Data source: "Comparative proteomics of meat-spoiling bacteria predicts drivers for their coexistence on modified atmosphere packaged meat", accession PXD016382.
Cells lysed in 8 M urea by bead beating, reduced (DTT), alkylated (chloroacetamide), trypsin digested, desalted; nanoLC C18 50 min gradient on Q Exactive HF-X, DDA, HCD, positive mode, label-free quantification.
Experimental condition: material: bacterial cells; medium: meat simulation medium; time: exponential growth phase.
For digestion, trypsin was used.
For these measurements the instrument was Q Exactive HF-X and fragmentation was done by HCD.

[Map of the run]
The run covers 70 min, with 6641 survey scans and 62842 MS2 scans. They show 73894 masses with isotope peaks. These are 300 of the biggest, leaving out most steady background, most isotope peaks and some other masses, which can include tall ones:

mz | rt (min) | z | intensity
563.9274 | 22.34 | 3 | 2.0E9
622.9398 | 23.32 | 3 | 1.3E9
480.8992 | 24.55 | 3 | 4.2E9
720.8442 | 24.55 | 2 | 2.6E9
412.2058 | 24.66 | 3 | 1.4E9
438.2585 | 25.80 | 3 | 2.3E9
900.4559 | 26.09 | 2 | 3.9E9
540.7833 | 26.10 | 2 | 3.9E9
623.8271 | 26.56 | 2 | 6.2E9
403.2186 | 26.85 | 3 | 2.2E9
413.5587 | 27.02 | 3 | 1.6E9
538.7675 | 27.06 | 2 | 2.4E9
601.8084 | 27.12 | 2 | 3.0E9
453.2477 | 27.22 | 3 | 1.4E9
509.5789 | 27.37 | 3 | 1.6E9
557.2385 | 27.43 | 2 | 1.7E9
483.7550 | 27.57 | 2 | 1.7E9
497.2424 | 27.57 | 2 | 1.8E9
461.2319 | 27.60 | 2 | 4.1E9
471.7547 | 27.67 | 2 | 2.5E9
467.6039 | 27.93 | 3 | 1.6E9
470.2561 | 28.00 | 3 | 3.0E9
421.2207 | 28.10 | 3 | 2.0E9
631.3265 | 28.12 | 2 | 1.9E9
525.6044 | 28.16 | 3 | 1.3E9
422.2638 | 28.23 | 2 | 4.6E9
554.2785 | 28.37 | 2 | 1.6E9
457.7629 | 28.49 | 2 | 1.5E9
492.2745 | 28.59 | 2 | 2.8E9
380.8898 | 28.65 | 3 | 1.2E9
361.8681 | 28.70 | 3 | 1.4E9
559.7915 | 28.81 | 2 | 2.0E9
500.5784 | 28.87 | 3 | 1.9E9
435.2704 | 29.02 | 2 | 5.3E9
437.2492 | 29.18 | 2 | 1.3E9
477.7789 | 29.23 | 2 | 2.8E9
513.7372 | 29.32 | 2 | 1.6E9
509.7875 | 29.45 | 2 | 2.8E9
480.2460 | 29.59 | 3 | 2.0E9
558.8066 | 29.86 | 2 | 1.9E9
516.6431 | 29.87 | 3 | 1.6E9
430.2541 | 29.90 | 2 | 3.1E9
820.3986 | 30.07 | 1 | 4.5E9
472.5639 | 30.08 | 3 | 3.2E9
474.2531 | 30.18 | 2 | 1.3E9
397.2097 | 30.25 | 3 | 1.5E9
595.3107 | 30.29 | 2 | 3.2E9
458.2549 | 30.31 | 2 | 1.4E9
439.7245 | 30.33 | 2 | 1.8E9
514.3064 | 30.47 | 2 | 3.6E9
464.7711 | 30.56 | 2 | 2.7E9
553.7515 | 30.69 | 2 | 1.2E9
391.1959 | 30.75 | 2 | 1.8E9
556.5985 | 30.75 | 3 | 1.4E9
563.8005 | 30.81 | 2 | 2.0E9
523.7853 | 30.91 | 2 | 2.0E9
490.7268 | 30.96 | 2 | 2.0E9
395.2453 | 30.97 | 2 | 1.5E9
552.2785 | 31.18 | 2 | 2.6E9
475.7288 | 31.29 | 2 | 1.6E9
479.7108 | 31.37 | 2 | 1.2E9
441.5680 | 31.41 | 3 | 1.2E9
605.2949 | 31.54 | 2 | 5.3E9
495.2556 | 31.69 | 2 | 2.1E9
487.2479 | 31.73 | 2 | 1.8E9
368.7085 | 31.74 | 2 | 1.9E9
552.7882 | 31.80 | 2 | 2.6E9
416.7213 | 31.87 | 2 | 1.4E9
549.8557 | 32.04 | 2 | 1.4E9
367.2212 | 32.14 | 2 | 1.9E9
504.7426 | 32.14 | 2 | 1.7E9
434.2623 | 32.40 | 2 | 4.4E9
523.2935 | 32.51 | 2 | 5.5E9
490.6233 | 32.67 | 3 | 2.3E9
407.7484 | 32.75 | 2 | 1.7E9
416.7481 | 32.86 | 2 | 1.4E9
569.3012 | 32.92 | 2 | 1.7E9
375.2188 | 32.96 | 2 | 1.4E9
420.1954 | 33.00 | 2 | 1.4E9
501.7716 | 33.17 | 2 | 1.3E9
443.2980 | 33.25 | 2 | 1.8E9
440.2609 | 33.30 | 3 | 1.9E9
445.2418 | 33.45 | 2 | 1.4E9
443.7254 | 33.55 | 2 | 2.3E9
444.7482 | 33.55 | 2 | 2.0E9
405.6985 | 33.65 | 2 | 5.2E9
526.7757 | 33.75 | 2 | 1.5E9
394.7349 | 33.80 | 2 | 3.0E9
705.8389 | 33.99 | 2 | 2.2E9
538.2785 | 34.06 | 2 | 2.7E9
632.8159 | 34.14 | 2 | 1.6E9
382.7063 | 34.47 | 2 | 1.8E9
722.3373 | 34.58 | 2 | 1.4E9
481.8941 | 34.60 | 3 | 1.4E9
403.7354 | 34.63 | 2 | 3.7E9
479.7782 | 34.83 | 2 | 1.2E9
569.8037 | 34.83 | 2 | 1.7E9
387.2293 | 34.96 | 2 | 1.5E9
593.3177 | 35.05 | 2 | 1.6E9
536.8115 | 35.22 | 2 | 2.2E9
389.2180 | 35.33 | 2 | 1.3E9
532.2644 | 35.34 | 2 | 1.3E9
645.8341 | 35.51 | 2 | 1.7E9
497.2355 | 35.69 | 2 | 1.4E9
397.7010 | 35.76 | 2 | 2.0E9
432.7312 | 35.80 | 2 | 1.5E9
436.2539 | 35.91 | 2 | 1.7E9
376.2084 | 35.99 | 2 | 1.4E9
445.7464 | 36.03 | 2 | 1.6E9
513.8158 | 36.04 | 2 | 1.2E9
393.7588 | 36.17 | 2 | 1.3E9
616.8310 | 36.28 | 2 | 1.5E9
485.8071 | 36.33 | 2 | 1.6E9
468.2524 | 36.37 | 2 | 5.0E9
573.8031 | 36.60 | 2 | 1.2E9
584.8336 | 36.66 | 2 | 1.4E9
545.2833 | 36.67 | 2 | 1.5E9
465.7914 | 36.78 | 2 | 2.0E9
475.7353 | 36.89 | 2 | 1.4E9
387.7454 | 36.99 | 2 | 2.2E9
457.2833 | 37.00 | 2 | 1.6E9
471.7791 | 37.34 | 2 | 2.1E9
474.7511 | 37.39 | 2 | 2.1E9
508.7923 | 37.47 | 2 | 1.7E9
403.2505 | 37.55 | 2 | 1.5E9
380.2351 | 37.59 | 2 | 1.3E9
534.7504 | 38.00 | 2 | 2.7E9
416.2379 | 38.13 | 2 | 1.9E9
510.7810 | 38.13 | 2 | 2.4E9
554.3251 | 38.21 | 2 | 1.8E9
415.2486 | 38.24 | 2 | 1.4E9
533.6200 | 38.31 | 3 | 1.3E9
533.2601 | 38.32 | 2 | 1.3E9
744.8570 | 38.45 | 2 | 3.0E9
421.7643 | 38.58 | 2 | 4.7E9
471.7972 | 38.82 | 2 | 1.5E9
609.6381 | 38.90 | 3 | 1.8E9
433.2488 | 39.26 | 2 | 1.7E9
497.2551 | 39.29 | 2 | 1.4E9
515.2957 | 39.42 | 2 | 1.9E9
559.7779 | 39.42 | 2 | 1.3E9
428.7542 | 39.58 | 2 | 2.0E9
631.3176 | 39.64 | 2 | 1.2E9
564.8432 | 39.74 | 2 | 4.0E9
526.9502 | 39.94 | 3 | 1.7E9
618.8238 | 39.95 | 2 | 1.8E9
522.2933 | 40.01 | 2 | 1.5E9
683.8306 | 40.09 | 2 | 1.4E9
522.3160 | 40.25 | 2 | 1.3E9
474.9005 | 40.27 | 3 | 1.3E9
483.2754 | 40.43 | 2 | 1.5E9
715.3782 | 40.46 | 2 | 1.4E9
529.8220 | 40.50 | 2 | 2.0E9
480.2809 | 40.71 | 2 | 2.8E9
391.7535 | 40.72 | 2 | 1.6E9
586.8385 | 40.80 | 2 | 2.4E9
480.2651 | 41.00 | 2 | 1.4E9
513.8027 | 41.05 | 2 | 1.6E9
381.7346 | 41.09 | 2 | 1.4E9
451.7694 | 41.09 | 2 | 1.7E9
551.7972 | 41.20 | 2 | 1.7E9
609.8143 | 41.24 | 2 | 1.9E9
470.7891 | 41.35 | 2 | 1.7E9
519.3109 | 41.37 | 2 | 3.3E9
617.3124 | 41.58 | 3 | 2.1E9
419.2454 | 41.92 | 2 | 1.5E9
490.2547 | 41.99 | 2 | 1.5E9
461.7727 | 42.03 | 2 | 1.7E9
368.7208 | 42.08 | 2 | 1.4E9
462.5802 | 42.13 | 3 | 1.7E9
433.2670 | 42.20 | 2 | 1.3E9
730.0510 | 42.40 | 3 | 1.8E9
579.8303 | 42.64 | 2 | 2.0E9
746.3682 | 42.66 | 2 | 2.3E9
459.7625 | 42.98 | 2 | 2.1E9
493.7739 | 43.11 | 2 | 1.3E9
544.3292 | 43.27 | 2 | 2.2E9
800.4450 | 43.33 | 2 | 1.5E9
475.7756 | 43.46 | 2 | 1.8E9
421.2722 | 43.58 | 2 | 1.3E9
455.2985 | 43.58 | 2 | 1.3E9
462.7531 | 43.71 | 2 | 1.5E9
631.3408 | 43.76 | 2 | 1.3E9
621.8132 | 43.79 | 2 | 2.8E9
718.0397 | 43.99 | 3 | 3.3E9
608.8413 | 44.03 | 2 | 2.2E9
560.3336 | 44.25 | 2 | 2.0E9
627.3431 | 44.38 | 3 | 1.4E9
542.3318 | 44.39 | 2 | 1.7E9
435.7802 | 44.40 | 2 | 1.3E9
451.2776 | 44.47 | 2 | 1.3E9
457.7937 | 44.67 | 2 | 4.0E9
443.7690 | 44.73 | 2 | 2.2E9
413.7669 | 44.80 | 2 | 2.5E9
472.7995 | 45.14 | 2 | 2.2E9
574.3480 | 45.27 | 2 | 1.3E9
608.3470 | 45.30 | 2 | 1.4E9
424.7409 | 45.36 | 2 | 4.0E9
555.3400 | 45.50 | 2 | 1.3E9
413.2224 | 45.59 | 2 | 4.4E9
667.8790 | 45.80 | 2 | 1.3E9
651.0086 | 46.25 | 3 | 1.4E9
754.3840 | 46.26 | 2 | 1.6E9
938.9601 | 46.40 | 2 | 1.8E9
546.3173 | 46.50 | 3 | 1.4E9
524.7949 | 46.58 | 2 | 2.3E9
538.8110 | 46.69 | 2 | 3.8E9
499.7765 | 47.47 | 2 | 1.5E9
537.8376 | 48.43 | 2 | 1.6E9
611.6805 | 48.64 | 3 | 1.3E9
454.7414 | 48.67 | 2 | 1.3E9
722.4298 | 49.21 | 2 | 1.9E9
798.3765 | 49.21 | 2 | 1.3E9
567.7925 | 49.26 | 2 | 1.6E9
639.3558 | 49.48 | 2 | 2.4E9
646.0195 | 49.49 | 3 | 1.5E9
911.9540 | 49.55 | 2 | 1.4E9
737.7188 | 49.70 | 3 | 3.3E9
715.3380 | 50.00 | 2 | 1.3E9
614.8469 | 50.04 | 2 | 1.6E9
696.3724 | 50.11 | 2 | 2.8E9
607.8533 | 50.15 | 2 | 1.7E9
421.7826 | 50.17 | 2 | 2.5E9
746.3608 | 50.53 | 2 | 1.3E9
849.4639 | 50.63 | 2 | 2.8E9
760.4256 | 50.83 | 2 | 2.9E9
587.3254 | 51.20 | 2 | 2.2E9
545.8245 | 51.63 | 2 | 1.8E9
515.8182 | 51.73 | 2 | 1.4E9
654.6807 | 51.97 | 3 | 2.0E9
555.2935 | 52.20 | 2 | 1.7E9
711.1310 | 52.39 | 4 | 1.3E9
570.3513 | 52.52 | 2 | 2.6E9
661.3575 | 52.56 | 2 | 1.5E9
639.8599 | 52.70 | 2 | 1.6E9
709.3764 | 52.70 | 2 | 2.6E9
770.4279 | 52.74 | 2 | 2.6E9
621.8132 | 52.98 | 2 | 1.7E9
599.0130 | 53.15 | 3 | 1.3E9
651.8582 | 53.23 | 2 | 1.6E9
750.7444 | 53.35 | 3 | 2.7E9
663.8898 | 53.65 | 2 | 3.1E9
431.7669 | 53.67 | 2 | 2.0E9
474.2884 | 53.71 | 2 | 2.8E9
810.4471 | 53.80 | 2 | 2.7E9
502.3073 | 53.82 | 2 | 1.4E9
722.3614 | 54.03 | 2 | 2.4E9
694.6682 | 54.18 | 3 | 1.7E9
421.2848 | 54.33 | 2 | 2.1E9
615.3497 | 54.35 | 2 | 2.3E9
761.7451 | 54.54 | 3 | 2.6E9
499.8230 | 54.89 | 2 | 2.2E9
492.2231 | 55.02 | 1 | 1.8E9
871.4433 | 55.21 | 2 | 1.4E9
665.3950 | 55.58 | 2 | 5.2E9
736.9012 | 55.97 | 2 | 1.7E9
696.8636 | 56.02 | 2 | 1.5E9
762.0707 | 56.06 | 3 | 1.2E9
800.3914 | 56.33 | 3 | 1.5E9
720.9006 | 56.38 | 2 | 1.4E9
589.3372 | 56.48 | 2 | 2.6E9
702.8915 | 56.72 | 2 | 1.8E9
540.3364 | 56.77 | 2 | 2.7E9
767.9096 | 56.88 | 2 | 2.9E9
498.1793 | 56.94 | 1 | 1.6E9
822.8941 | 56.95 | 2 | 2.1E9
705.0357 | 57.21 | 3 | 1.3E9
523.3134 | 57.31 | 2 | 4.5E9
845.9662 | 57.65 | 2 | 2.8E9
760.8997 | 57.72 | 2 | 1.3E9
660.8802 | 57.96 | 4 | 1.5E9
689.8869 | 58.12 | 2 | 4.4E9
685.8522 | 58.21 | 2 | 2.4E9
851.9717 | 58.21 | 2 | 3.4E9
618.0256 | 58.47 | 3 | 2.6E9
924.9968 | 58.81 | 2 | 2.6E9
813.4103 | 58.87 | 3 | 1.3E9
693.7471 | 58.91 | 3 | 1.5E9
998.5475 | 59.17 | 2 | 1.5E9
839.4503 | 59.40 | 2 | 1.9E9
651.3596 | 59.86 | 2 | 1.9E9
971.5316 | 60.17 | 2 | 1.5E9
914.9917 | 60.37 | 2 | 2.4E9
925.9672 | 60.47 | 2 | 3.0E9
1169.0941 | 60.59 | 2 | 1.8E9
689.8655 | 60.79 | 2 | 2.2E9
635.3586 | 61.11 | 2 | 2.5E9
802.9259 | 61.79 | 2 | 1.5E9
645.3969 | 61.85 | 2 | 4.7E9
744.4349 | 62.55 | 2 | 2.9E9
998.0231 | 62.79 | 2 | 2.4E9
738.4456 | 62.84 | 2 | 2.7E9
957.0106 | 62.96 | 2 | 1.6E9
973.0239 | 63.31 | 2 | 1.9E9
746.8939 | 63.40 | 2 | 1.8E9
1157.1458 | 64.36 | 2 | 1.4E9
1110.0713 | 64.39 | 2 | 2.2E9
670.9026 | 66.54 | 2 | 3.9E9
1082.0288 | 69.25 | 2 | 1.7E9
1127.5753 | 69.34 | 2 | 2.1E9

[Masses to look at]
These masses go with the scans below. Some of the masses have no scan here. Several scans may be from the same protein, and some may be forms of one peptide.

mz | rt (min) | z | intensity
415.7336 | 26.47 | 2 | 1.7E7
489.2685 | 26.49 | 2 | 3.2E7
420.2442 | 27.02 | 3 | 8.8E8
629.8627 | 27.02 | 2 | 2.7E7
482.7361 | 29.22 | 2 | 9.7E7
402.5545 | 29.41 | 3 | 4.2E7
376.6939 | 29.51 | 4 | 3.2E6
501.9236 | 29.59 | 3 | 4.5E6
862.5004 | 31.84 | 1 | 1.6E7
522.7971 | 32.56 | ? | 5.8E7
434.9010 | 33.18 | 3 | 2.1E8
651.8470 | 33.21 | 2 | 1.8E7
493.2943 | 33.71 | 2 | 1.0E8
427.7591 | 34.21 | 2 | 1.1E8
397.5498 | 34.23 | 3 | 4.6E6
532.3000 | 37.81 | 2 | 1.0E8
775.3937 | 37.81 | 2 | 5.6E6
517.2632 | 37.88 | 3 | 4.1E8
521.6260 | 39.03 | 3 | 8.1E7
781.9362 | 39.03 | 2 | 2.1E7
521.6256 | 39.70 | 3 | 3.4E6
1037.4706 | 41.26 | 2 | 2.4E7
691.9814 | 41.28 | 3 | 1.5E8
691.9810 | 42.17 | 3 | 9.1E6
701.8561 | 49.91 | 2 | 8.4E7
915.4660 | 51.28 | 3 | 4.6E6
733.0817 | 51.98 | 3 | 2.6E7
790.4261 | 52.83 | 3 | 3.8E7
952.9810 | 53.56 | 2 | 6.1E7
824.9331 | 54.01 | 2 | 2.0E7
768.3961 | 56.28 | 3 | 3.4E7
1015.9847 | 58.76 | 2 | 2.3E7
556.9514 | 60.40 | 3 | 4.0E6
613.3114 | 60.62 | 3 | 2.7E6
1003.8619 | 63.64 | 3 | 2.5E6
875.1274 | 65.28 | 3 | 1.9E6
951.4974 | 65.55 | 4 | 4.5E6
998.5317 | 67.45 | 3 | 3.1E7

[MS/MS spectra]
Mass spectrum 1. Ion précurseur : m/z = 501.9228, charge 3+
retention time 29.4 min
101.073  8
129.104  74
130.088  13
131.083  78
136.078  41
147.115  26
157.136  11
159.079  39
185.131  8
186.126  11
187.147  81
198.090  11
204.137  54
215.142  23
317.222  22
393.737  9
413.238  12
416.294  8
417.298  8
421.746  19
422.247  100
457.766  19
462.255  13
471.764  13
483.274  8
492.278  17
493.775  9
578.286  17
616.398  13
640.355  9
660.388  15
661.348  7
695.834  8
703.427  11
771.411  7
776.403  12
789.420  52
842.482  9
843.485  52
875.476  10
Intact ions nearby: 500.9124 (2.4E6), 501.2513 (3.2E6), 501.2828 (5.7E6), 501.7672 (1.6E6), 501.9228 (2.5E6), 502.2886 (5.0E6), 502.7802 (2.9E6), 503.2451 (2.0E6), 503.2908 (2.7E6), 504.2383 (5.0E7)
Possible identities:
1) LAEYTQHHFTTR [0.90]
Annotated peaks:
immonium Y: 136.078
b5: 578.286
a2: 157.136
y11++: 695.834
b2: 185.131
y5: 661.348

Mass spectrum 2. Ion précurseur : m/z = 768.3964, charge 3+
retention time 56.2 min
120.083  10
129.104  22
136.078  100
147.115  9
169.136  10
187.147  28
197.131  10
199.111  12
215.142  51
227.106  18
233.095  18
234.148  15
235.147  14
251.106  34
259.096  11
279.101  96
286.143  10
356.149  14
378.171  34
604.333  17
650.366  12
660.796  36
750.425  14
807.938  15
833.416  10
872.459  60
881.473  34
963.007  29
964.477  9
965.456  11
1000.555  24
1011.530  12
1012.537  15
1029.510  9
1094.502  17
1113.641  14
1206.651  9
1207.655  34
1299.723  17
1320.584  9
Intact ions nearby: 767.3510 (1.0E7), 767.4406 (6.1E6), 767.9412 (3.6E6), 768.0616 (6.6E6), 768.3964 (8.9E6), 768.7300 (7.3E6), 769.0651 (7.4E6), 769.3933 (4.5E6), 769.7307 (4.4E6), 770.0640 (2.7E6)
Possible identities:
1) YDVYFDSIWLKPNGEQLSK isolated at M+1 [0.99]
Annotated peaks:
immonium Y: 136.078
b2: 279.101
y8: 872.459
a2: 251.106
b3: 378.171
y15++: 881.473
y16++: 963.007
y9: 1000.555
y1-H2O: 129.104
y5: 604.333
y11: 1299.723
y2: 234.148
y17++: 1012.537
y14++: 807.938
y10: 1113.641
y13++: 750.425
y11++: 650.366
immonium F: 120.083
y1: 147.115

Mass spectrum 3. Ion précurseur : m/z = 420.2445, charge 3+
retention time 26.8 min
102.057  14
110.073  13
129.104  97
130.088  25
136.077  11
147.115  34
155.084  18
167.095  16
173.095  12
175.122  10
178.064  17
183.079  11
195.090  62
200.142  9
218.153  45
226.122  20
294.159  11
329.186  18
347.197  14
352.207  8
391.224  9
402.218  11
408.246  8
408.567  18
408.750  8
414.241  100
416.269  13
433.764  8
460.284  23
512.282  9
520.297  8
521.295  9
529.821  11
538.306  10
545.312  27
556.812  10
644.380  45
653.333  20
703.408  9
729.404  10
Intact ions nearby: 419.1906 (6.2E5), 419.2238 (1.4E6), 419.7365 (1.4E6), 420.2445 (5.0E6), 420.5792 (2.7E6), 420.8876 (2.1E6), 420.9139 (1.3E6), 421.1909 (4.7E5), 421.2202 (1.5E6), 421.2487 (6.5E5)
Possible identities:
1) EANKLDKLEAK [0.99]
Annotated peaks:
precursor-H2O+++: 414.241
y1-H2O: 129.104
y2: 218.153
y1: 147.115
y1-NH3: 130.088
y4: 460.284
b6-H2O: 653.333
y3-H2O: 329.186
y3: 347.197
a1: 102.057
a2: 173.095
y9++: 529.821
b2-H2O: 183.079
b10++: 556.812
b5-H2O: 538.306
b9++: 521.295
b9-H2O++: 512.282
b7-H2O++: 391.224
y2-H2O: 200.142
y6: 703.408
y7++: 408.750
y6++: 352.207

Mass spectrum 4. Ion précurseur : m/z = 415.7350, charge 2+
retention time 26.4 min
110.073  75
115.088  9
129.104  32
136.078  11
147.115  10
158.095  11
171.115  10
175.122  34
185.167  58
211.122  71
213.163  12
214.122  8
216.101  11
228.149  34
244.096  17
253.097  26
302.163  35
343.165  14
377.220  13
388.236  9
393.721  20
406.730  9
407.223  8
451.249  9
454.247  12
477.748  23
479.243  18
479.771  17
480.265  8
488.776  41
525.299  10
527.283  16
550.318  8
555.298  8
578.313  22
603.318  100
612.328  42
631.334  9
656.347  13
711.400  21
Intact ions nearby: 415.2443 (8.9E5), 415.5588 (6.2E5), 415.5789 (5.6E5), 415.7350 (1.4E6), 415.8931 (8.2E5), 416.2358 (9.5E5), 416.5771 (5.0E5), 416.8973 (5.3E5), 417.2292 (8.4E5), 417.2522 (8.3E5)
Possible identities:
1) ARPETTR [0.90]
Annotated peaks:
y5: 603.318
b2-NH3: 211.122
y5++: 302.163
y1: 175.122
b2: 228.149
y3: 377.220
b6: 656.347
b4: 454.247
y1-NH3: 158.095
precursor-H2O++: 406.730
b5: 555.298
precursor-NH3++: 407.223

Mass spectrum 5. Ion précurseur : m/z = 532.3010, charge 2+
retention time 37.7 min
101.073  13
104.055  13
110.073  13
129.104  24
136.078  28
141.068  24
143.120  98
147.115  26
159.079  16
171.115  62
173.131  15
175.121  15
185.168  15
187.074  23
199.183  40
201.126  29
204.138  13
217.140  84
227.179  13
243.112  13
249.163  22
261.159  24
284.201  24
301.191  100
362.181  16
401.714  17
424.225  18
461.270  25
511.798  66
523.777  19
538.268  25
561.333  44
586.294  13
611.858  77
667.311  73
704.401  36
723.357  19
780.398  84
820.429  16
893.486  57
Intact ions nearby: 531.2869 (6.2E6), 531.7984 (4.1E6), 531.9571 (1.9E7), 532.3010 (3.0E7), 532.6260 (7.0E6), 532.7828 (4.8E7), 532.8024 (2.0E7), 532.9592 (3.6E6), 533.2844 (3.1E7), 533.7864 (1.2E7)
Possible identities:
1) AVIIENYGGK [0.99]
Annotated peaks:
a2: 143.120
y7: 780.398
y6: 667.311
b2: 171.115
y8: 893.486
internal II-CO: 199.183
immonium Y: 136.078
y1: 147.115
y5: 538.268
y1-H2O: 129.104
b3: 284.201
y3: 261.159
y4: 424.225
y2: 204.138
internal II: 227.179

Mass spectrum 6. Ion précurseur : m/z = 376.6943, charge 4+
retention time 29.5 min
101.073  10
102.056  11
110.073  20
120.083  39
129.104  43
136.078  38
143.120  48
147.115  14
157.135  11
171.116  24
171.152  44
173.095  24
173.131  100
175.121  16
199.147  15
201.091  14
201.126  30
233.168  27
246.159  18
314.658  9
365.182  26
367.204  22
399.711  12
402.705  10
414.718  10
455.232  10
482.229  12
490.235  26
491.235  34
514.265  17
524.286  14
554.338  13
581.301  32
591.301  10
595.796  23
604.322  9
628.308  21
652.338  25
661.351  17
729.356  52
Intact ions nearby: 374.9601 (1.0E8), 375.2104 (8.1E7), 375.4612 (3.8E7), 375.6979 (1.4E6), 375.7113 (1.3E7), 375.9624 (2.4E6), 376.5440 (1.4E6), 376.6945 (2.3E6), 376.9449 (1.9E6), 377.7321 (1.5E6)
Possible identities:
1) LAEYTQHHFTTR [0.99]
Annotated peaks:
immonium F: 120.083
immonium Y: 136.078
y9++: 595.796
immonium H: 110.073
y8++: 514.265
y5: 661.351
y1: 175.121
y4: 524.286
b8-NH3++: 482.229
y6++: 399.711
immonium E: 102.056
a2: 157.135
immonium Q: 101.073

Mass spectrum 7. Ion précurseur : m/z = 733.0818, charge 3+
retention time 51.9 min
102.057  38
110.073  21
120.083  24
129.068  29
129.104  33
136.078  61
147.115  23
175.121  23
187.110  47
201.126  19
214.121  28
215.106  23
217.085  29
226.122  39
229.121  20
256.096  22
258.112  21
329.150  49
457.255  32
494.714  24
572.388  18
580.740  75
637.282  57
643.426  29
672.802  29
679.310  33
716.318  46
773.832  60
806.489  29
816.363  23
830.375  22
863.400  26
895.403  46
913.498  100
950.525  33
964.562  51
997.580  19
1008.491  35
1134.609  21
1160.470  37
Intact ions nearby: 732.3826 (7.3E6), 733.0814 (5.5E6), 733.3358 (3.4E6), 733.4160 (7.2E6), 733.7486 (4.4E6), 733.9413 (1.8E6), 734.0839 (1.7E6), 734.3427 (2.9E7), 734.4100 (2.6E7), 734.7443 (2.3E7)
Possible identities:
1) AGETVLIHAGAGGVGTYAIQLAK [0.90]
Annotated peaks:
immonium Y: 136.078
y9: 964.562
immonium E: 102.057
y1-H2O: 129.104
y7: 806.489
b2: 129.068
y6: 643.426
internal GGV: 214.121
y1: 147.115
immonium H: 110.073
b3: 258.112
b13: 1134.609
y2-NH3: 201.126
y5: 572.388

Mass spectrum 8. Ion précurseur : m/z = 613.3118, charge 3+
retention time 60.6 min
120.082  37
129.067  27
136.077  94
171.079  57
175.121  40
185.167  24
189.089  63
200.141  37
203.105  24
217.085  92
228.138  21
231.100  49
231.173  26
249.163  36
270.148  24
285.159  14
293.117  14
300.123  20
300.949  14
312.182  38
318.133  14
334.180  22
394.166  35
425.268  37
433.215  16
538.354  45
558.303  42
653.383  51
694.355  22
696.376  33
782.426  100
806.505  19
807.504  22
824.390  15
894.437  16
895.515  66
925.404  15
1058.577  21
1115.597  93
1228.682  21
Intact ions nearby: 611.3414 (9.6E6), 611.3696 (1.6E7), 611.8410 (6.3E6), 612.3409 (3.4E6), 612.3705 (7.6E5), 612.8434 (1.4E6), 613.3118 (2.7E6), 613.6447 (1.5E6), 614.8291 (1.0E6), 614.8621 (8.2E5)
Possible identities:
1) TDTEYLGYIEDLIHR [0.99]
Annotated peaks:
y6: 782.426
immonium Y: 136.077
y9: 1115.597
b2: 217.085
y7: 895.515
a2: 189.089
y5: 653.383
internal TE: 231.100
y4: 538.354
y9++: 558.303
y1: 175.121
y2: 312.182
y3: 425.268
internal TEY: 394.166
y11++: 696.376
internal TE-CO: 203.105
internal YLG: 334.180
y8: 1058.577
y10: 1228.682
b3-H2O: 300.123
b8-H2O: 925.404
internal EY: 293.117
b3: 318.133

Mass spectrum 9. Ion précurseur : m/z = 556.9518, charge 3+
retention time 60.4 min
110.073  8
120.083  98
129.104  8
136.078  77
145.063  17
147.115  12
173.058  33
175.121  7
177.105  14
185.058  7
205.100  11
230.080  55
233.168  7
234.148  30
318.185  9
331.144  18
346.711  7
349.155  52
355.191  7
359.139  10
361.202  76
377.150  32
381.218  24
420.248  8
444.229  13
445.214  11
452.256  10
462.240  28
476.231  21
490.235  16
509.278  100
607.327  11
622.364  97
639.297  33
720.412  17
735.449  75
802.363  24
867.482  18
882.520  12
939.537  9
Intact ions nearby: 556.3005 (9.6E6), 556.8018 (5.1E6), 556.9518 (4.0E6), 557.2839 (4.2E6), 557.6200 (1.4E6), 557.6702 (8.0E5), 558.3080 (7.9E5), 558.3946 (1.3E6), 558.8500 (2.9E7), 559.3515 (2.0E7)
Possible identities:
1) AGLLHDLFYYDWR [0.99]
Annotated peaks:
immonium F: 120.083
immonium Y: 136.078
y2: 361.202
y4: 639.297
y5: 802.363
y3: 476.231
b8: 867.482
b7: 720.412
b6: 607.327
immonium H: 110.073
y1: 175.121

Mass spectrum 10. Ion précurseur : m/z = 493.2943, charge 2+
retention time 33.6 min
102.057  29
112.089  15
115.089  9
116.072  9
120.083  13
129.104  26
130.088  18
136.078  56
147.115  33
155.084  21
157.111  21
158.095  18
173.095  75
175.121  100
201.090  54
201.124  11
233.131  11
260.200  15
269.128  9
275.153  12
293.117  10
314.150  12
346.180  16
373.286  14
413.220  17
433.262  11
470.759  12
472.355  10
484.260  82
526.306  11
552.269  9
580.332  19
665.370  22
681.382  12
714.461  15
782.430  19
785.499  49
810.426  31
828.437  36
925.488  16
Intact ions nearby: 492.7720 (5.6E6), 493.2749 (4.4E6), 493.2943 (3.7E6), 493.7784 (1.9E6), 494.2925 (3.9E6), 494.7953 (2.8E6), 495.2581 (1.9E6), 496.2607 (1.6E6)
Possible identities:
1) AEANQVIIK [0.99]
Annotated peaks:
a2: 173.095
b2: 201.090
y7: 785.499
y1: 147.115
immonium E: 102.057
y1-H2O: 129.104
y1-NH3: 130.088
internal ANQV: 413.220
y2: 260.200
y6: 714.461
y3: 373.286
internal ANQ: 314.150
y4: 472.355
Probably co-isolated: RYIFTER, 2+, precursor 492.77. Ions: y1 175.121, b3 433.262, b4 580.332, y5 665.370, b5 681.382, b6 810.426, y6 828.437

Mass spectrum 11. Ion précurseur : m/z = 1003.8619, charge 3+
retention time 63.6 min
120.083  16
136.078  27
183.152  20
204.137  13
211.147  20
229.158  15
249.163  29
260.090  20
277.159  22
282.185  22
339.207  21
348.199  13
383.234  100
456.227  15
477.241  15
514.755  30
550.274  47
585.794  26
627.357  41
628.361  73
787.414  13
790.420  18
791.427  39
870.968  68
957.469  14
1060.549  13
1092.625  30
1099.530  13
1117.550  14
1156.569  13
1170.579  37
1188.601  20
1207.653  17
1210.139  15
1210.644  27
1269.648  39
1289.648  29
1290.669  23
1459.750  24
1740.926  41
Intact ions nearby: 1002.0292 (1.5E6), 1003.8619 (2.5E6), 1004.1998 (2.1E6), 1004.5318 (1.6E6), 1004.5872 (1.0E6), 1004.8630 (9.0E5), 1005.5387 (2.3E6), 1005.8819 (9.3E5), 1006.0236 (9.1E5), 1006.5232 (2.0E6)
Possible identities:
1) IPENVTSSEAAAVPLAGLTAW[Oxidation]QALFDHGK [0.35]
Annotated peaks:
y16++: 870.968
y9-H2O++: 550.274
y16: 1740.926
b13: 1269.648
b12: 1170.579
y11: 1289.648
y10-H2O++: 585.794
y13: 1459.750
internal PLA: 282.185
internal AAVP: 339.207
b2: 211.147
y10: 1188.601
a2: 183.152
immonium F: 120.083
y4: 456.227
y9: 1117.550
b9: 957.469
y7: 787.414
y2: 204.137
b11: 1099.530

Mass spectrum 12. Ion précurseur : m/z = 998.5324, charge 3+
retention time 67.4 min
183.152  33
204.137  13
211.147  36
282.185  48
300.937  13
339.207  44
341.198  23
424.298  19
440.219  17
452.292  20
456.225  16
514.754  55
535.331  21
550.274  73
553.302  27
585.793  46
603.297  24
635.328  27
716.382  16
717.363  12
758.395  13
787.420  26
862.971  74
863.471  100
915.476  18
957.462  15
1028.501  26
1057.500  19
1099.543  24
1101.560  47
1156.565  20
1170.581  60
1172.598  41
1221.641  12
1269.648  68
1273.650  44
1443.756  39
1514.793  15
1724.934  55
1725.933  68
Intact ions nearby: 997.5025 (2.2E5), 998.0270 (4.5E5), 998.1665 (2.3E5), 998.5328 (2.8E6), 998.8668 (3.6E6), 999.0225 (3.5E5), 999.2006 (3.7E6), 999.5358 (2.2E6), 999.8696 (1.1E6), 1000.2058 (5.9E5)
Possible identities:
1) IPENVTSSEAAAVPLAGLTAWQALFDHGK [0.85]
2) PIENVTSSEAAAVPLAGLTAWQALFDHGK [0.10]
Annotated peaks, taking the likeliest candidate:
y16++ 13C: 863.471
y16++: 862.971
b13: 1269.648
y16 13C: 1725.933
b12: 1170.581
y16: 1724.934
internal PLA: 282.185
y9: 1101.560
internal AAVP: 339.207
y11: 1273.650
y10: 1172.598
y13: 1443.756
b2: 211.147
a2: 183.152
b5: 553.302
b10: 1028.501
y7: 787.420
y5: 603.297
b11: 1099.543
y3: 341.198
internal PLAGL: 452.292
y8: 915.476
internal PENV: 440.219
y4: 456.225
y6: 716.382
b9: 957.462
y14: 1514.793
y2: 204.137

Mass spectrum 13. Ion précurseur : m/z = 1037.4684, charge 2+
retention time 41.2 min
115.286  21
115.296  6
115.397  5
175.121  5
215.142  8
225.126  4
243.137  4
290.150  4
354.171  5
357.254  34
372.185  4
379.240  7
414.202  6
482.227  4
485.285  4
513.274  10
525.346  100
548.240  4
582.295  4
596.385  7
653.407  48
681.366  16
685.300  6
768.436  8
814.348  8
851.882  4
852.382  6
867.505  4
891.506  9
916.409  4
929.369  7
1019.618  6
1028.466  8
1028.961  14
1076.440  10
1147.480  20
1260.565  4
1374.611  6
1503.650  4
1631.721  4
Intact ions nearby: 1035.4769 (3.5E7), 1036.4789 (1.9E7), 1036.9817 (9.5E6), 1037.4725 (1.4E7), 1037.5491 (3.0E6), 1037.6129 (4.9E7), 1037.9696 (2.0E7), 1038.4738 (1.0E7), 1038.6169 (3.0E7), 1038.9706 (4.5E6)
Possible identities:
1) EIEAGAENIAFDEHEEDR [0.99]
Annotated peaks:
y9: 1147.480
precursor-NH3++: 1028.961
y8: 1076.440
y6: 814.348
a2: 215.142
precursor-H2O++: 1028.466
y7: 929.369
y5: 685.300
y15++ 13C: 852.382
y11: 1374.611
y1: 175.121
b3-H2O: 354.171
b2: 243.137
y15++: 851.882
b5-H2O: 482.227
b3: 372.185
y12: 1503.650
y10: 1260.565
b2-H2O: 225.126
y14: 1631.721
y2: 290.150
y16++: 916.409
y4: 548.240

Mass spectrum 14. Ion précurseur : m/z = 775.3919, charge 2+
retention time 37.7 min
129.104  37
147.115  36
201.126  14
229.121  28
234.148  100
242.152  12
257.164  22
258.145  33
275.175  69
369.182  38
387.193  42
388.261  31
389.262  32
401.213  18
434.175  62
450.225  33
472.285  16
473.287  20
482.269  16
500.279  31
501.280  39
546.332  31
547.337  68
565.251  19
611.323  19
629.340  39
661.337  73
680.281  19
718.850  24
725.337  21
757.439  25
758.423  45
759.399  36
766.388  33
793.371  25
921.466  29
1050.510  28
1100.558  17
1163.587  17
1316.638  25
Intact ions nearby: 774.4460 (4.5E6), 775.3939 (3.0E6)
Possible identities:
1) LDGTLEKLDDTDSK [0.99]
Annotated peaks:
y2: 234.148
y12++: 661.337
b4: 387.193
b4-H2O: 369.182
y1-H2O: 129.104
y1: 147.115
y4: 450.225
precursor-H2O++: 766.388
a3: 258.145
b5: 500.279
y8: 921.466
b2: 229.121
y9: 1050.510
y7: 793.371
b12: 1316.638
y13++: 718.850
y6: 680.281
y5: 565.251
y10: 1163.587
b10: 1100.558
b5-H2O: 482.269
a5: 472.285
a2: 201.126

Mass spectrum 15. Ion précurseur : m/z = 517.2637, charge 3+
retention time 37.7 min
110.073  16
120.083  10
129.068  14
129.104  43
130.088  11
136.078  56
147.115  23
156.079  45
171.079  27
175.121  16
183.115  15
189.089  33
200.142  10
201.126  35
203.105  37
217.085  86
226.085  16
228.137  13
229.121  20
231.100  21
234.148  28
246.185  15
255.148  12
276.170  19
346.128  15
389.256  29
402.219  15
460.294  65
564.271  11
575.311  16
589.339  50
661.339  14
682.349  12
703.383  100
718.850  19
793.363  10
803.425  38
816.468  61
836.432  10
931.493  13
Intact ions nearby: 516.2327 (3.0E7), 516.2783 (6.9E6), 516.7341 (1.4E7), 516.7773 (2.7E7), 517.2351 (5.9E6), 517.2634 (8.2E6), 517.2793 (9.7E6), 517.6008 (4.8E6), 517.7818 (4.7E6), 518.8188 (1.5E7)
Same neutral mass as scan 14, at another charge and at about the same time. Recurring here: that scan's b2, y1, y2, y7, y12++ and y13++.
Possible identities:
1) LDGTLEKLDDTDSK [0.90]
Annotated peaks:
y1-H2O: 129.104
a2: 201.126
y2: 234.148
y1: 147.115
b2: 229.121
y13++: 718.850
y12++: 661.339
y1-NH3: 130.088
y7: 793.363
Probably co-isolated: TDLNEALTR, 2+, precursor 516.78. Ions: y1 175.121, b2 217.085, y2 276.170, y3 389.256, y4 460.294, y5 589.339, y6 703.383, y7 816.468, y8 931.493

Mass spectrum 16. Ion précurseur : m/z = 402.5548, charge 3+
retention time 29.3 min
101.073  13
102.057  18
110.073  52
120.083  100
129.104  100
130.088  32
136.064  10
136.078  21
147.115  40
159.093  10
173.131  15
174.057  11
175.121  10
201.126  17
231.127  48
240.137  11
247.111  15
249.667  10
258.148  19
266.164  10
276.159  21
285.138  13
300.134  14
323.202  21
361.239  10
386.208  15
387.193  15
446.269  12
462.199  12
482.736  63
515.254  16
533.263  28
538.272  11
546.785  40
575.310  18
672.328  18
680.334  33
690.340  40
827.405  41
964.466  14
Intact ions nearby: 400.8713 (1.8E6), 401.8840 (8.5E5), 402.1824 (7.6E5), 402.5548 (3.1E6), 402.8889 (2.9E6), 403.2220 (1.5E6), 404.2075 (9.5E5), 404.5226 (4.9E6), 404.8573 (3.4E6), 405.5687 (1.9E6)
Possible identities:
1) IKHFFEQEK [0.99]
Annotated peaks:
y1-H2O: 129.104
immonium F: 120.083
y7++: 482.736
immonium H: 110.073
y6: 827.405
y1: 147.115
y8++: 546.785
y5: 680.334
y1-NH3: 130.088
y4: 533.263
y2: 276.159
y2-H2O: 258.148
immonium E: 102.057
y4-H2O: 515.254
y3-NH3: 387.193
y3-H2O: 386.208
y7: 964.466
internal HF: 285.138
immonium Q: 101.073
y8-NH3++: 538.272
internal KH: 266.164
b3-H2O: 361.239

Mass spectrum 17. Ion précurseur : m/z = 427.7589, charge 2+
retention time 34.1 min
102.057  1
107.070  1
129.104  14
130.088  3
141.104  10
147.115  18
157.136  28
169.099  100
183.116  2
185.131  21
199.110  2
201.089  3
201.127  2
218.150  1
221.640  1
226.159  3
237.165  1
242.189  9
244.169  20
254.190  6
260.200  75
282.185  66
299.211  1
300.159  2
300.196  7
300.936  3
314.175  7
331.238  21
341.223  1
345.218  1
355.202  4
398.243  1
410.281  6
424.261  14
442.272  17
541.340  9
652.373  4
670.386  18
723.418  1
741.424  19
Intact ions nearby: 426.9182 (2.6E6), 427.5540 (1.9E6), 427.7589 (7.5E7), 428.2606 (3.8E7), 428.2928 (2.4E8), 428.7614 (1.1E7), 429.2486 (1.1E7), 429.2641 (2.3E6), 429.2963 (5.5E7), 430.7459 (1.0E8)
Possible identities:
1) LAEVPTPK [0.99]
Annotated peaks:
a2: 157.136
b2: 185.131
y2: 244.169
y7: 741.424
y6: 670.386
y1: 147.115
y4: 442.272
y1-H2O: 129.104
y4-H2O: 424.261
y5: 541.340
b3: 314.175
y6-H2O: 652.373
y1-NH3: 130.088
y2-H2O: 226.159
internal AEV: 300.159
y7-H2O: 723.418
y3: 345.218
y4++: 221.640
immonium E: 102.057

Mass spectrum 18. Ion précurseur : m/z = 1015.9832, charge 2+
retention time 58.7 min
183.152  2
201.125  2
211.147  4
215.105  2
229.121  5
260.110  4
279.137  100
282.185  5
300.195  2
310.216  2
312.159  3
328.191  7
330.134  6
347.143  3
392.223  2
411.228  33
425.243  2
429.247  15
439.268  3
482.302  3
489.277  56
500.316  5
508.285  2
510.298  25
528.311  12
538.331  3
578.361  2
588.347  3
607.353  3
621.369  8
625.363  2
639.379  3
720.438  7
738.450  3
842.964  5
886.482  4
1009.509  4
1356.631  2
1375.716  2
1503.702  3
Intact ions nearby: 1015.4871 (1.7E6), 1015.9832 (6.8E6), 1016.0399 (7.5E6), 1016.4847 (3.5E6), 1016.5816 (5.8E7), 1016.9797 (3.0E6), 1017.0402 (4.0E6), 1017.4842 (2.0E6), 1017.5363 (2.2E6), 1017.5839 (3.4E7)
Possible identities:
1) DVDVVFDTMGGASQIDSFK [0.90]
Annotated peaks:
b3: 330.134
y10: 1009.509
y14: 1503.702
b2: 215.105
y13: 1356.631

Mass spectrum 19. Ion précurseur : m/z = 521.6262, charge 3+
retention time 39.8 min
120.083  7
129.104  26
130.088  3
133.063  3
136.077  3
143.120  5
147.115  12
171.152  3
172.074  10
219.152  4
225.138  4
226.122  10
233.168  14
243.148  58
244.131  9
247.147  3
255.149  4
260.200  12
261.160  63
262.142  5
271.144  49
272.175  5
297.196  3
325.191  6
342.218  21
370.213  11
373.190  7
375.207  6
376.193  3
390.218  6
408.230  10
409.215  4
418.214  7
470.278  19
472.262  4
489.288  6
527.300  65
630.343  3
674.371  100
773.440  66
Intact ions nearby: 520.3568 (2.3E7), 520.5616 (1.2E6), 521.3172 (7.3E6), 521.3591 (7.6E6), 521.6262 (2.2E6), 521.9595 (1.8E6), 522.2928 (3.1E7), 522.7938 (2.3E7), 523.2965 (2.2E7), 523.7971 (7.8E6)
Possible identities:
1) AVIIENYGGKEELK [0.60]
Annotated peaks:
y1: 147.115
y2: 260.200
a2: 143.120
y1-NH3: 130.088
immonium Y: 136.077

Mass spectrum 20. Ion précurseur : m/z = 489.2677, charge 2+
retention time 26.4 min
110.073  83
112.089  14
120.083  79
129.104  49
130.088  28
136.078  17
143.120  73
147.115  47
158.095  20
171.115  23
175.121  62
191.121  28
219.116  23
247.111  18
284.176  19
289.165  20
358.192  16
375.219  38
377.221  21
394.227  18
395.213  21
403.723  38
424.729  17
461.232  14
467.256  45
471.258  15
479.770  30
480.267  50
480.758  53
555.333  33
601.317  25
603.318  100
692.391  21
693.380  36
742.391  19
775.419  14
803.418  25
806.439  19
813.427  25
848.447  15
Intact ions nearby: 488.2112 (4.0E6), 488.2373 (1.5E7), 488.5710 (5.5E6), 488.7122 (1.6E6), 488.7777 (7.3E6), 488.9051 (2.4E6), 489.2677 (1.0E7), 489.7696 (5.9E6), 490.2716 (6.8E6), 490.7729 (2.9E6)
Compared with scan 4, the neutral mass is about 147.07 Da heavier. The two peak together, so the shorter may have broken off the longer in the ion source. The peaks in common include that scan's y1, y3 and y5. Moved by the same mass: scan 4's b2 to 375.219 (b3 here), b4 to 601.317 (b5 here), b6 to 803.418 (b7 here).
Possible identities:
1) FARPETTR [0.90]
Annotated peaks:
y5: 603.318
immonium F: 120.083
y1: 175.121
precursor-NH3++: 480.758
precursor-H2O++: 480.267
b3: 375.219
a2: 191.121
b5: 601.317
y7-NH3: 813.427
b7: 803.418
b2: 219.116
y3: 377.221
y1-NH3: 158.095
y6-NH3: 742.391
b3-NH3: 358.192
immonium R-NH3: 112.089
a7: 775.419

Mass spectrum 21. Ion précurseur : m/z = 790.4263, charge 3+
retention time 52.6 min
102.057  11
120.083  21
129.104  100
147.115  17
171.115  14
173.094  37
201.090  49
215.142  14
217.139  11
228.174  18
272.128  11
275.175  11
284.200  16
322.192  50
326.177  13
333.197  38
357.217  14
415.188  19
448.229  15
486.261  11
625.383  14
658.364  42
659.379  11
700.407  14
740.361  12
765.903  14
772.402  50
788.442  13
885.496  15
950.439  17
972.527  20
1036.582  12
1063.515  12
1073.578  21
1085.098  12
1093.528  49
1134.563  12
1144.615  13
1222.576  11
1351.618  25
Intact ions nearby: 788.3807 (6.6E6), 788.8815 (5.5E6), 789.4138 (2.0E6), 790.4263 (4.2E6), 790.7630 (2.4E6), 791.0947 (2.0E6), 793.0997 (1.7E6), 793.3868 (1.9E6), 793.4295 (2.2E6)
Possible identities:
1) AEANQVIIKEEATSINPIDWK [0.99]
Annotated peaks:
y1-H2O: 129.104
y6: 772.402
b2: 201.090
y5: 658.364
y2: 333.197
a2: 173.094
y9: 1073.578
y8: 972.527
y1: 147.115
y3: 448.229
y7: 885.496
y13++: 765.903
internal PID: 326.177
y10: 1144.615
y19++: 1085.098
immonium E: 102.057
b3: 272.128

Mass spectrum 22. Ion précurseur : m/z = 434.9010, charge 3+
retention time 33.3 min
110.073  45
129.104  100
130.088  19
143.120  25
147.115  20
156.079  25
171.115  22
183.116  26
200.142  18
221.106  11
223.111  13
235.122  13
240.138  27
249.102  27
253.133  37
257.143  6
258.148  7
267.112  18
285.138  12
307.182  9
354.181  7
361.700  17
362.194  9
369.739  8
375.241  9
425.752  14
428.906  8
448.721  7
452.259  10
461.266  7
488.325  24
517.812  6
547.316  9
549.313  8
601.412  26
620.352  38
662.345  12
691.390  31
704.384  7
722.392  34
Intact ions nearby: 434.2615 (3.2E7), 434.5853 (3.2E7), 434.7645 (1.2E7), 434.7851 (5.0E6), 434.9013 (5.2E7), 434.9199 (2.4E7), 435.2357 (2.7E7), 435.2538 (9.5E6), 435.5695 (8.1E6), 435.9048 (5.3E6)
Possible identities:
1) HFDKLDGTLEK [0.99]
Annotated peaks:
y1-H2O: 129.104
immonium H: 110.073
y1: 147.115
y1-NH3: 130.088
b2: 285.138
y6: 662.345
y5: 547.316
y2-H2O: 258.148
b8-H2O++: 448.721
a2: 257.143

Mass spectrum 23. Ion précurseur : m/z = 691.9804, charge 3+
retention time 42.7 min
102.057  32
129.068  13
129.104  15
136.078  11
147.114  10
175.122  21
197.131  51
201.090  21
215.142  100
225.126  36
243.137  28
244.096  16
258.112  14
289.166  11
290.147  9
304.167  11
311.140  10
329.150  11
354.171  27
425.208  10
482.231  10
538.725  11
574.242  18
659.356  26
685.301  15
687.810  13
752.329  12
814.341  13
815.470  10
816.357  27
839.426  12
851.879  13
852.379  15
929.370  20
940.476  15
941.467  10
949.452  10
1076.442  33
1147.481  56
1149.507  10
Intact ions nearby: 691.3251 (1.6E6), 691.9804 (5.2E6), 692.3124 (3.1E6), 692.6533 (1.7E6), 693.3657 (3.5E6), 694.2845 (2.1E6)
Same neutral mass as scan 13, at another charge. The peaks in common include scan 13's y1, y2, y5, y6, y7, y8, y9 and y15++.
Possible identities:
1) EIEAGAENIAFDEHEEDR [0.99]
Annotated peaks:
a2: 215.142
y9: 1147.481
b2-H2O: 225.126
y8: 1076.442
a1: 102.057
b2: 243.137
b3-H2O: 354.171
y14++: 816.357
internal EA: 201.090
y1: 175.122
y7: 929.370
y9++: 574.242
internal EN: 244.096
y15++ 13C: 852.379
y5: 685.301
internal EAG: 258.112
y6: 814.341
y11++: 687.810
internal AG: 129.068
y15++: 851.879
y12++: 752.329
internal EAGA: 329.150
y8++: 538.725
b5-H2O: 482.231
b4-H2O: 425.208
y2: 290.147

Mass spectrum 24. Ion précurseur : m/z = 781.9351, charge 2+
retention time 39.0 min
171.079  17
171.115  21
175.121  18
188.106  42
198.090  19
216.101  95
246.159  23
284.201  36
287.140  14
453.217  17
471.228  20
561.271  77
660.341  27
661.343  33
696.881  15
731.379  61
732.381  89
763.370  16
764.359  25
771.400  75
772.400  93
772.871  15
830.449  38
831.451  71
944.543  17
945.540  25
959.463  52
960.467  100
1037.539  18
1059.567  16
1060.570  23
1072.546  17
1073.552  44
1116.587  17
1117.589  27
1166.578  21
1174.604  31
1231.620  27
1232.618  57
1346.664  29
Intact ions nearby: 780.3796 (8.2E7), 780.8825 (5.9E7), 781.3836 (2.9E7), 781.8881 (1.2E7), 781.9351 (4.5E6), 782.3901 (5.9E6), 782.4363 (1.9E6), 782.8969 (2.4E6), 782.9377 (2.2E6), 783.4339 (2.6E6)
Compared with scan 5, the neutral mass is about 499.27 Da heavier. The peaks in common include that scan's b2 and b3. Shifted by that mass: scan 5's y5 to 1037.539 (y9 here), y6 to 1166.578 (y10 here).
Possible identities:
1) AVIIENYGGKEELK [0.90]
Annotated peaks:
b3: 284.201
y10: 1166.578
b2: 171.115
y9: 1037.539
y12++: 696.881

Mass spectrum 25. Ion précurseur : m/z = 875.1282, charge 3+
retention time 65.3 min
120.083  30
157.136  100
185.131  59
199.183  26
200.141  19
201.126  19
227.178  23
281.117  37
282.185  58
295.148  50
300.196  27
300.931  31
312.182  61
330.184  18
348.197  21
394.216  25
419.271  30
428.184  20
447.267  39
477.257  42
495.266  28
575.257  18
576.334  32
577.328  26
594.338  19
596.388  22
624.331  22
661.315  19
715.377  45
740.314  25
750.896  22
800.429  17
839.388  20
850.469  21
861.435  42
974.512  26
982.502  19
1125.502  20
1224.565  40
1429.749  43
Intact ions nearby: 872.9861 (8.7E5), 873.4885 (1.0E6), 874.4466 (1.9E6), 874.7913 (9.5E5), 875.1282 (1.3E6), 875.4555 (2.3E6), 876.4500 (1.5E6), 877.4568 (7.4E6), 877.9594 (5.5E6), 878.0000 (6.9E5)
Possible identities: not identified

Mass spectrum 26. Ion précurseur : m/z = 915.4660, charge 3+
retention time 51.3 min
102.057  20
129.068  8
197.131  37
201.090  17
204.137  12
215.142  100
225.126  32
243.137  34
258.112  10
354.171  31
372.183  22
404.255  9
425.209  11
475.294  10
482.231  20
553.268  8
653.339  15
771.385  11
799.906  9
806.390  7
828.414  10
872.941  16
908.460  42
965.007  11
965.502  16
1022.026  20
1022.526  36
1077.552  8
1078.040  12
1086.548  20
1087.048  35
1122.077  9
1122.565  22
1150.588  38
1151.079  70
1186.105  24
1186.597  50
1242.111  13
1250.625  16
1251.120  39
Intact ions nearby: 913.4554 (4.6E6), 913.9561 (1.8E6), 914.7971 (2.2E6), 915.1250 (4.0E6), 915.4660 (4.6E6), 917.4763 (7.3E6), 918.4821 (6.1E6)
Possible identities:
1) EIEAGAENIAFDEHEEDRIVASIGK isolated at M+2 [0.85]
Annotated peaks:
a2: 215.142
y22++ 13C: 1186.597
y16++: 908.460
y23++ 13C: 1251.120
y21++: 1150.588
y18++ 13C: 1022.526
y19++ 13C: 1087.048
b2: 243.137
b2-H2O: 225.126
b3-H2O: 354.171
y22++: 1186.105
b3: 372.183
b5-H2O: 482.231
y19++: 1086.548
a1: 102.057
y18++: 1022.026
internal EA: 201.090
y15++: 872.941
y23++: 1250.625
y17++ 13C: 965.502
y23-NH3++: 1242.111
y2: 204.137
y19-NH3++: 1078.040
b4-H2O: 425.209
y17++: 965.007
y5: 475.294
internal EAG: 258.112
y4: 404.255
y20++: 1122.077
b6-H2O: 553.268
internal AG: 129.068
y19-H2O++: 1077.552

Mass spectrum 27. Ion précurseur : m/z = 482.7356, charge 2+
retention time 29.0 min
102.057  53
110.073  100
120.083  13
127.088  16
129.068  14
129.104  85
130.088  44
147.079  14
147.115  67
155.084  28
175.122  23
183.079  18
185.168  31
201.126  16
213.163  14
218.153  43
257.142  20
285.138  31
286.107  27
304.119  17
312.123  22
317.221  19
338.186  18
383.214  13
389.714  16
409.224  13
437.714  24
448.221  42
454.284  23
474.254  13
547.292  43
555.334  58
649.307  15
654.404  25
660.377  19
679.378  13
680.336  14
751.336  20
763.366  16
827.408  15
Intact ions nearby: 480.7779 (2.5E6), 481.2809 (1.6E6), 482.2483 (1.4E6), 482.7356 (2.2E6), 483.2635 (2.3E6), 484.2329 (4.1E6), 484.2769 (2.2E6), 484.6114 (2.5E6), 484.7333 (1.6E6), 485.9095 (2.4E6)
Compared with scan 16, this peptide measures about 241.19 Da lighter. Recurring here: scan 16's y1, y5 and y6.
Possible identities:
1) HFFEQEK [0.95]
Annotated peaks:
immonium H: 110.073
y1: 147.115
y1-NH3: 130.088
b2: 285.138
a2: 257.142
y6: 827.408
y5: 680.336
immonium F: 120.083

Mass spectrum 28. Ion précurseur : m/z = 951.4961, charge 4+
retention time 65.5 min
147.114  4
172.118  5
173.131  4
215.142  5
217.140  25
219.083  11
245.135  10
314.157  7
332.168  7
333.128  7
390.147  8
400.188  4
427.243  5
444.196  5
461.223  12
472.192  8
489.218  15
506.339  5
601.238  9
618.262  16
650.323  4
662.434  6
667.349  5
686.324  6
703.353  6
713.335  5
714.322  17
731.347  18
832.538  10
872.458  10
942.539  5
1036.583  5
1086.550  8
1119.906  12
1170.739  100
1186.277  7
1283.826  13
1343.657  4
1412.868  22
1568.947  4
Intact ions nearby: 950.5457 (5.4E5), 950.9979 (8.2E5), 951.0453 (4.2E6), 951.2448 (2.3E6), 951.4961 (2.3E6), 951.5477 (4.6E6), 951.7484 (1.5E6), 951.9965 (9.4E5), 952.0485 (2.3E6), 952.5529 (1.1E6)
Possible identities:
1) MISIVGAAEEGLAEKYDVYFDSIWLKPNGEQLSK isolated at M+2 [0.55]
Annotated peaks:
a2: 217.140
b2: 245.135
b9: 872.458
y29+++: 1086.550
b3: 332.168
b3-H2O: 314.157
y32+++: 1186.277
b4-H2O: 427.243
y1: 147.114

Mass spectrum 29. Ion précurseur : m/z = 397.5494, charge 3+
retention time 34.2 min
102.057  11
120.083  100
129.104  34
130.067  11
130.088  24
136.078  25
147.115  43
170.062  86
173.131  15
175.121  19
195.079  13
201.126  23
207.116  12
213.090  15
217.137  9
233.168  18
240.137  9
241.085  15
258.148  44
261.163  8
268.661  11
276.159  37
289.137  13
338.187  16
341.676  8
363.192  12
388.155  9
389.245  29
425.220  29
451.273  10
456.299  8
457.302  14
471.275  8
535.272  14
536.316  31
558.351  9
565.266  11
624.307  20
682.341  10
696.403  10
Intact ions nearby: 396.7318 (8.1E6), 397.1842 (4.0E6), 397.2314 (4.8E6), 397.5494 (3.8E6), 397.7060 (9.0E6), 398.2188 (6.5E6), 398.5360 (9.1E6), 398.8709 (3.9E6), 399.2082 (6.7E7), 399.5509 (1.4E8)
Possible identities:
1) LEHSISVSYR [0.90]
Annotated peaks:
y3: 425.220
immonium Y: 136.078
y1: 175.121
y2: 338.187

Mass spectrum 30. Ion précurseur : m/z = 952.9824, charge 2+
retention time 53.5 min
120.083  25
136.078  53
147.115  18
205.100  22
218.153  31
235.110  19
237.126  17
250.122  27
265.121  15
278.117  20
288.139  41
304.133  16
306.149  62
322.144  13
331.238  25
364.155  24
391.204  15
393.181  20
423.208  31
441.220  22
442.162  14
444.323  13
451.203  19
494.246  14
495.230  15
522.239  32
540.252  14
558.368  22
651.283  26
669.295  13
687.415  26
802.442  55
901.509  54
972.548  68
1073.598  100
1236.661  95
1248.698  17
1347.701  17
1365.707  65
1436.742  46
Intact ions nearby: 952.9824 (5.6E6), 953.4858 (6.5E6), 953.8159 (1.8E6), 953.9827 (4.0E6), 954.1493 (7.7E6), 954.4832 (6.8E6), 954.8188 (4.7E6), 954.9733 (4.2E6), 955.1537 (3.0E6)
Possible identities:
1) FGTYAEYTAVDENLLAK [0.99]
Annotated peaks:
y10: 1073.598
y11: 1236.661
y9: 972.548
y12: 1365.707
b3: 306.149
y7: 802.442
y8: 901.509
immonium Y: 136.078
y13: 1436.742
b3-H2O: 288.139
b5-H2O: 522.239
y2: 218.153
b6-H2O: 651.283
y6: 687.415
immonium F: 120.083
y3: 331.238
internal YAE: 364.155
b2: 205.100
y5: 558.368
internal GTYA: 393.181
b4-H2O: 451.203
internal YA: 235.110
y1: 147.115
internal TY-CO: 237.126
y12-H2O: 1347.701
internal GTY-H2O: 304.133
internal TY: 265.121
b5: 540.252
y4: 444.323
b6: 669.295
internal GTY: 322.144

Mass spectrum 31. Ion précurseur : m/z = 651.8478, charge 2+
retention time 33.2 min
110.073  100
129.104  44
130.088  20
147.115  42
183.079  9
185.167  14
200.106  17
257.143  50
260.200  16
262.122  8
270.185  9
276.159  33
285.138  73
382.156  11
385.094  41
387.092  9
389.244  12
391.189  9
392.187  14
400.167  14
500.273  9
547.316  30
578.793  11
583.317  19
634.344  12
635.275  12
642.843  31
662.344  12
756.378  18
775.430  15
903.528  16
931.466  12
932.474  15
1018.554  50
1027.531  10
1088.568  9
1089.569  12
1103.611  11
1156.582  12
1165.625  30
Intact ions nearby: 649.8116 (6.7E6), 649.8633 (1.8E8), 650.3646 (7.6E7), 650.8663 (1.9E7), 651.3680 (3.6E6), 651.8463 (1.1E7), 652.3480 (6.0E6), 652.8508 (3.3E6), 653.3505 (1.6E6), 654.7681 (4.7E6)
The same neutral mass as scan 22, at another charge and at about the same time. Recurring here: that scan's b2, y1, y5 and y6.
Possible identities:
1) HFDKLDGTLEK [0.99]
Annotated peaks:
immonium H: 110.073
b2: 285.138
a2: 257.143
y9: 1018.554
y1-H2O: 129.104
y1: 147.115
y2: 276.159
precursor-H2O++: 642.843
y5: 547.316
y10: 1165.625
y1-NH3: 130.088
y10++: 583.317
b6: 756.378
y8: 903.528
y7: 775.430
b3: 400.167
y3: 389.244
y6: 662.344
b10: 1156.582
b10++: 578.793
b3-H2O: 382.156
b9: 1027.531

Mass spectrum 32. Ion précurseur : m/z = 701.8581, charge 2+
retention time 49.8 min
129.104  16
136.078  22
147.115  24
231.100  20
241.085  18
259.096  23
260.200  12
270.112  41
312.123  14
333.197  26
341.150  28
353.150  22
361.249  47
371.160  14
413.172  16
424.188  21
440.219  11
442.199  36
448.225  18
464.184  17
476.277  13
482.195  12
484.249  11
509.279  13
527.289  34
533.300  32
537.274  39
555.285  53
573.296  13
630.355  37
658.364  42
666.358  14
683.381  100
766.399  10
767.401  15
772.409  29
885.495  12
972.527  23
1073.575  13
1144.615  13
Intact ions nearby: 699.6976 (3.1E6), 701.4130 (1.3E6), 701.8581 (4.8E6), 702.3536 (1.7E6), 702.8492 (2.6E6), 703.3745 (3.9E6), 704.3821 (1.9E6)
Relative to scan 21, this peptide measures about 966.56 Da lighter. Shared peaks include that scan's y2, y3, y5, y6, y7, y8, y9 and y10.
Possible identities:
1) EEATSINPIDWK [0.99]
Annotated peaks:
y5: 658.364
y6: 772.409
y2: 333.197
y1: 147.115
y8: 972.527
b2: 259.096
a2: 231.100
b2-H2O: 241.085
y3: 448.225
y1-H2O: 129.104
b4-H2O: 413.172
b3-H2O: 312.123
y9: 1073.575
y10: 1144.615
y7: 885.495
internal NPID: 440.219

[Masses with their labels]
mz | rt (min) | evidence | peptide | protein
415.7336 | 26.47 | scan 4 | ARPETTR | NADP-dependent oxidoreductase (A0AAW9K3T0)
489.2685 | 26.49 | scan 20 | FARPETTR | NADP-dependent oxidoreductase (A0AAW9K3T0)
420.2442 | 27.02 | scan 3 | EANKLDKLEAK | Uncharacterized protein (A0AAW9JUH6)
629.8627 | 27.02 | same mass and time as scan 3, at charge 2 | EANKLDKLEAK | Uncharacterized protein (A0AAW9JUH6)
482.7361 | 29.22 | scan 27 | HFFEQEK | Uncharacterized protein (A0AAW9JUH6)
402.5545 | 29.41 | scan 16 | IKHFFEQEK | Uncharacterized protein (A0AAW9JUH6)
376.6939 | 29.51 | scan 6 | LAEYTQHHFTTR | Hydrolase (A0AAW9K583)
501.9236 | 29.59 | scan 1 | LAEYTQHHFTTR | Hydrolase (A0AAW9K583)
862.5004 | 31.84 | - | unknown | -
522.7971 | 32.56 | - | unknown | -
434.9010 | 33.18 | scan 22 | HFDKLDGTLEK | Uncharacterized protein (A0AAW9JUH6)
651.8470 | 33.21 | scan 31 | HFDKLDGTLEK | Uncharacterized protein (A0AAW9JUH6)
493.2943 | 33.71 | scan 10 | AEANQVIIK | NADP-dependent oxidoreductase (A0AAW9K3T0)
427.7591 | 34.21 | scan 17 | LAEVPTPK | NADP-dependent oxidoreductase (A0AAW9K3T0)
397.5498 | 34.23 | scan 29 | LEHSISVSYR | Hydrolase (A0AAW9K583)
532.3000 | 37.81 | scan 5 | AVIIENYGGK | NADP-dependent oxidoreductase (A0AAW9K3T0)
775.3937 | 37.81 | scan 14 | LDGTLEKLDDTDSK | Uncharacterized protein (A0AAW9JUH6)
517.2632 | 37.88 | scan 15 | LDGTLEKLDDTDSK | Uncharacterized protein (A0AAW9JUH6)
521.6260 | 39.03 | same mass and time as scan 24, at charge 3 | AVIIENYGGKEELK | NADP-dependent oxidoreductase (A0AAW9K3T0)
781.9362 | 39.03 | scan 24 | AVIIENYGGKEELK | NADP-dependent oxidoreductase (A0AAW9K3T0)
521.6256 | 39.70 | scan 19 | AVIIENYGGKEELK (uncertain) | NADP-dependent oxidoreductase (A0AAW9K3T0), if the peptide is right
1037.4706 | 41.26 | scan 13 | EIEAGAENIAFDEHEEDR | Uncharacterized protein (A0AAW9JUH6)
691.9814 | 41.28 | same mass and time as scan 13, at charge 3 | EIEAGAENIAFDEHEEDR | Uncharacterized protein (A0AAW9JUH6)
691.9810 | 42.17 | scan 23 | EIEAGAENIAFDEHEEDR | Uncharacterized protein (A0AAW9JUH6)
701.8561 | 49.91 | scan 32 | EEATSINPIDWK | NADP-dependent oxidoreductase (A0AAW9K3T0)
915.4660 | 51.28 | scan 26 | EIEAGAENIAFDEHEEDRIVASIGK isolated at M+2 | Uncharacterized protein (A0AAW9JUH6)
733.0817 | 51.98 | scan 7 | AGETVLIHAGAGGVGTYAIQLAK | NADP-dependent oxidoreductase (A0AAW9K3T0)
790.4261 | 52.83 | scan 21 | AEANQVIIKEEATSINPIDWK | NADP-dependent oxidoreductase (A0AAW9K3T0)
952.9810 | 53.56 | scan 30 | FGTYAEYTAVDENLLAK | NADP-dependent oxidoreductase (A0AAW9K3T0)
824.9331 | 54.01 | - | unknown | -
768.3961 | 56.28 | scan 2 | YDVYFDSIWLKPNGEQLSK isolated at M+1 | NADP-dependent oxidoreductase (A0AAW9K3T0)
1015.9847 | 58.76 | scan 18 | DVDVVFDTMGGASQIDSFK | NADP-dependent oxidoreductase (A0AAW9K3T0)
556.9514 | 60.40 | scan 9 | AGLLHDLFYYDWR | Hydrolase (A0AAW9K583)
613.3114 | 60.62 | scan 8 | TDTEYLGYIEDLIHR | Hydrolase (A0AAW9K583)
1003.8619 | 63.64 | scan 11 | IPENVTSSEAAAVPLAGLTAW[Oxidation]QALFDHGK (only a guess) | NADP-dependent oxidoreductase (A0AAW9K3T0), if the peptide is right
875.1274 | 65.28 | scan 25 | unknown | -
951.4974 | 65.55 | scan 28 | MISIVGAAEEGLAEKYDVYFDSIWLKPNGEQLSK isolated at M+2 (uncertain) | NADP-dependent oxidoreductase (A0AAW9K3T0), if the peptide is right
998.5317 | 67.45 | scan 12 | IPENVTSSEAAAVPLAGLTAWQALFDHGK | NADP-dependent oxidoreductase (A0AAW9K3T0)

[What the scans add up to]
- Scans 1, 6, 8, 9 and 29: 4 peptides of Hydrolase (RAK27_06990, A0AAW9K583). These scans cover residues 8-22, 28-49 and 67-79 of its 171 residues.
- Scans 2, 4, 5, 7, 10, 12, 17, 18, 20, 21, 24, 30 and 32: 13 peptides of NADP-dependent oxidoreductase (RAK27_09380, A0AAW9K3T0). These scans cover residues 3-45, 88-141, 144-166, 206-224 and 248-266 of its 312 residues. Scans 11, 19 and 28 may belong here too.
- Scans 3, 13, 14, 15, 16, 22, 23, 26, 27 and 31: 7 peptides of Uncharacterized protein (RAK27_00525, A0AAW9JUH6). These scans cover residues 36-44 and 55-108 of its 144 residues.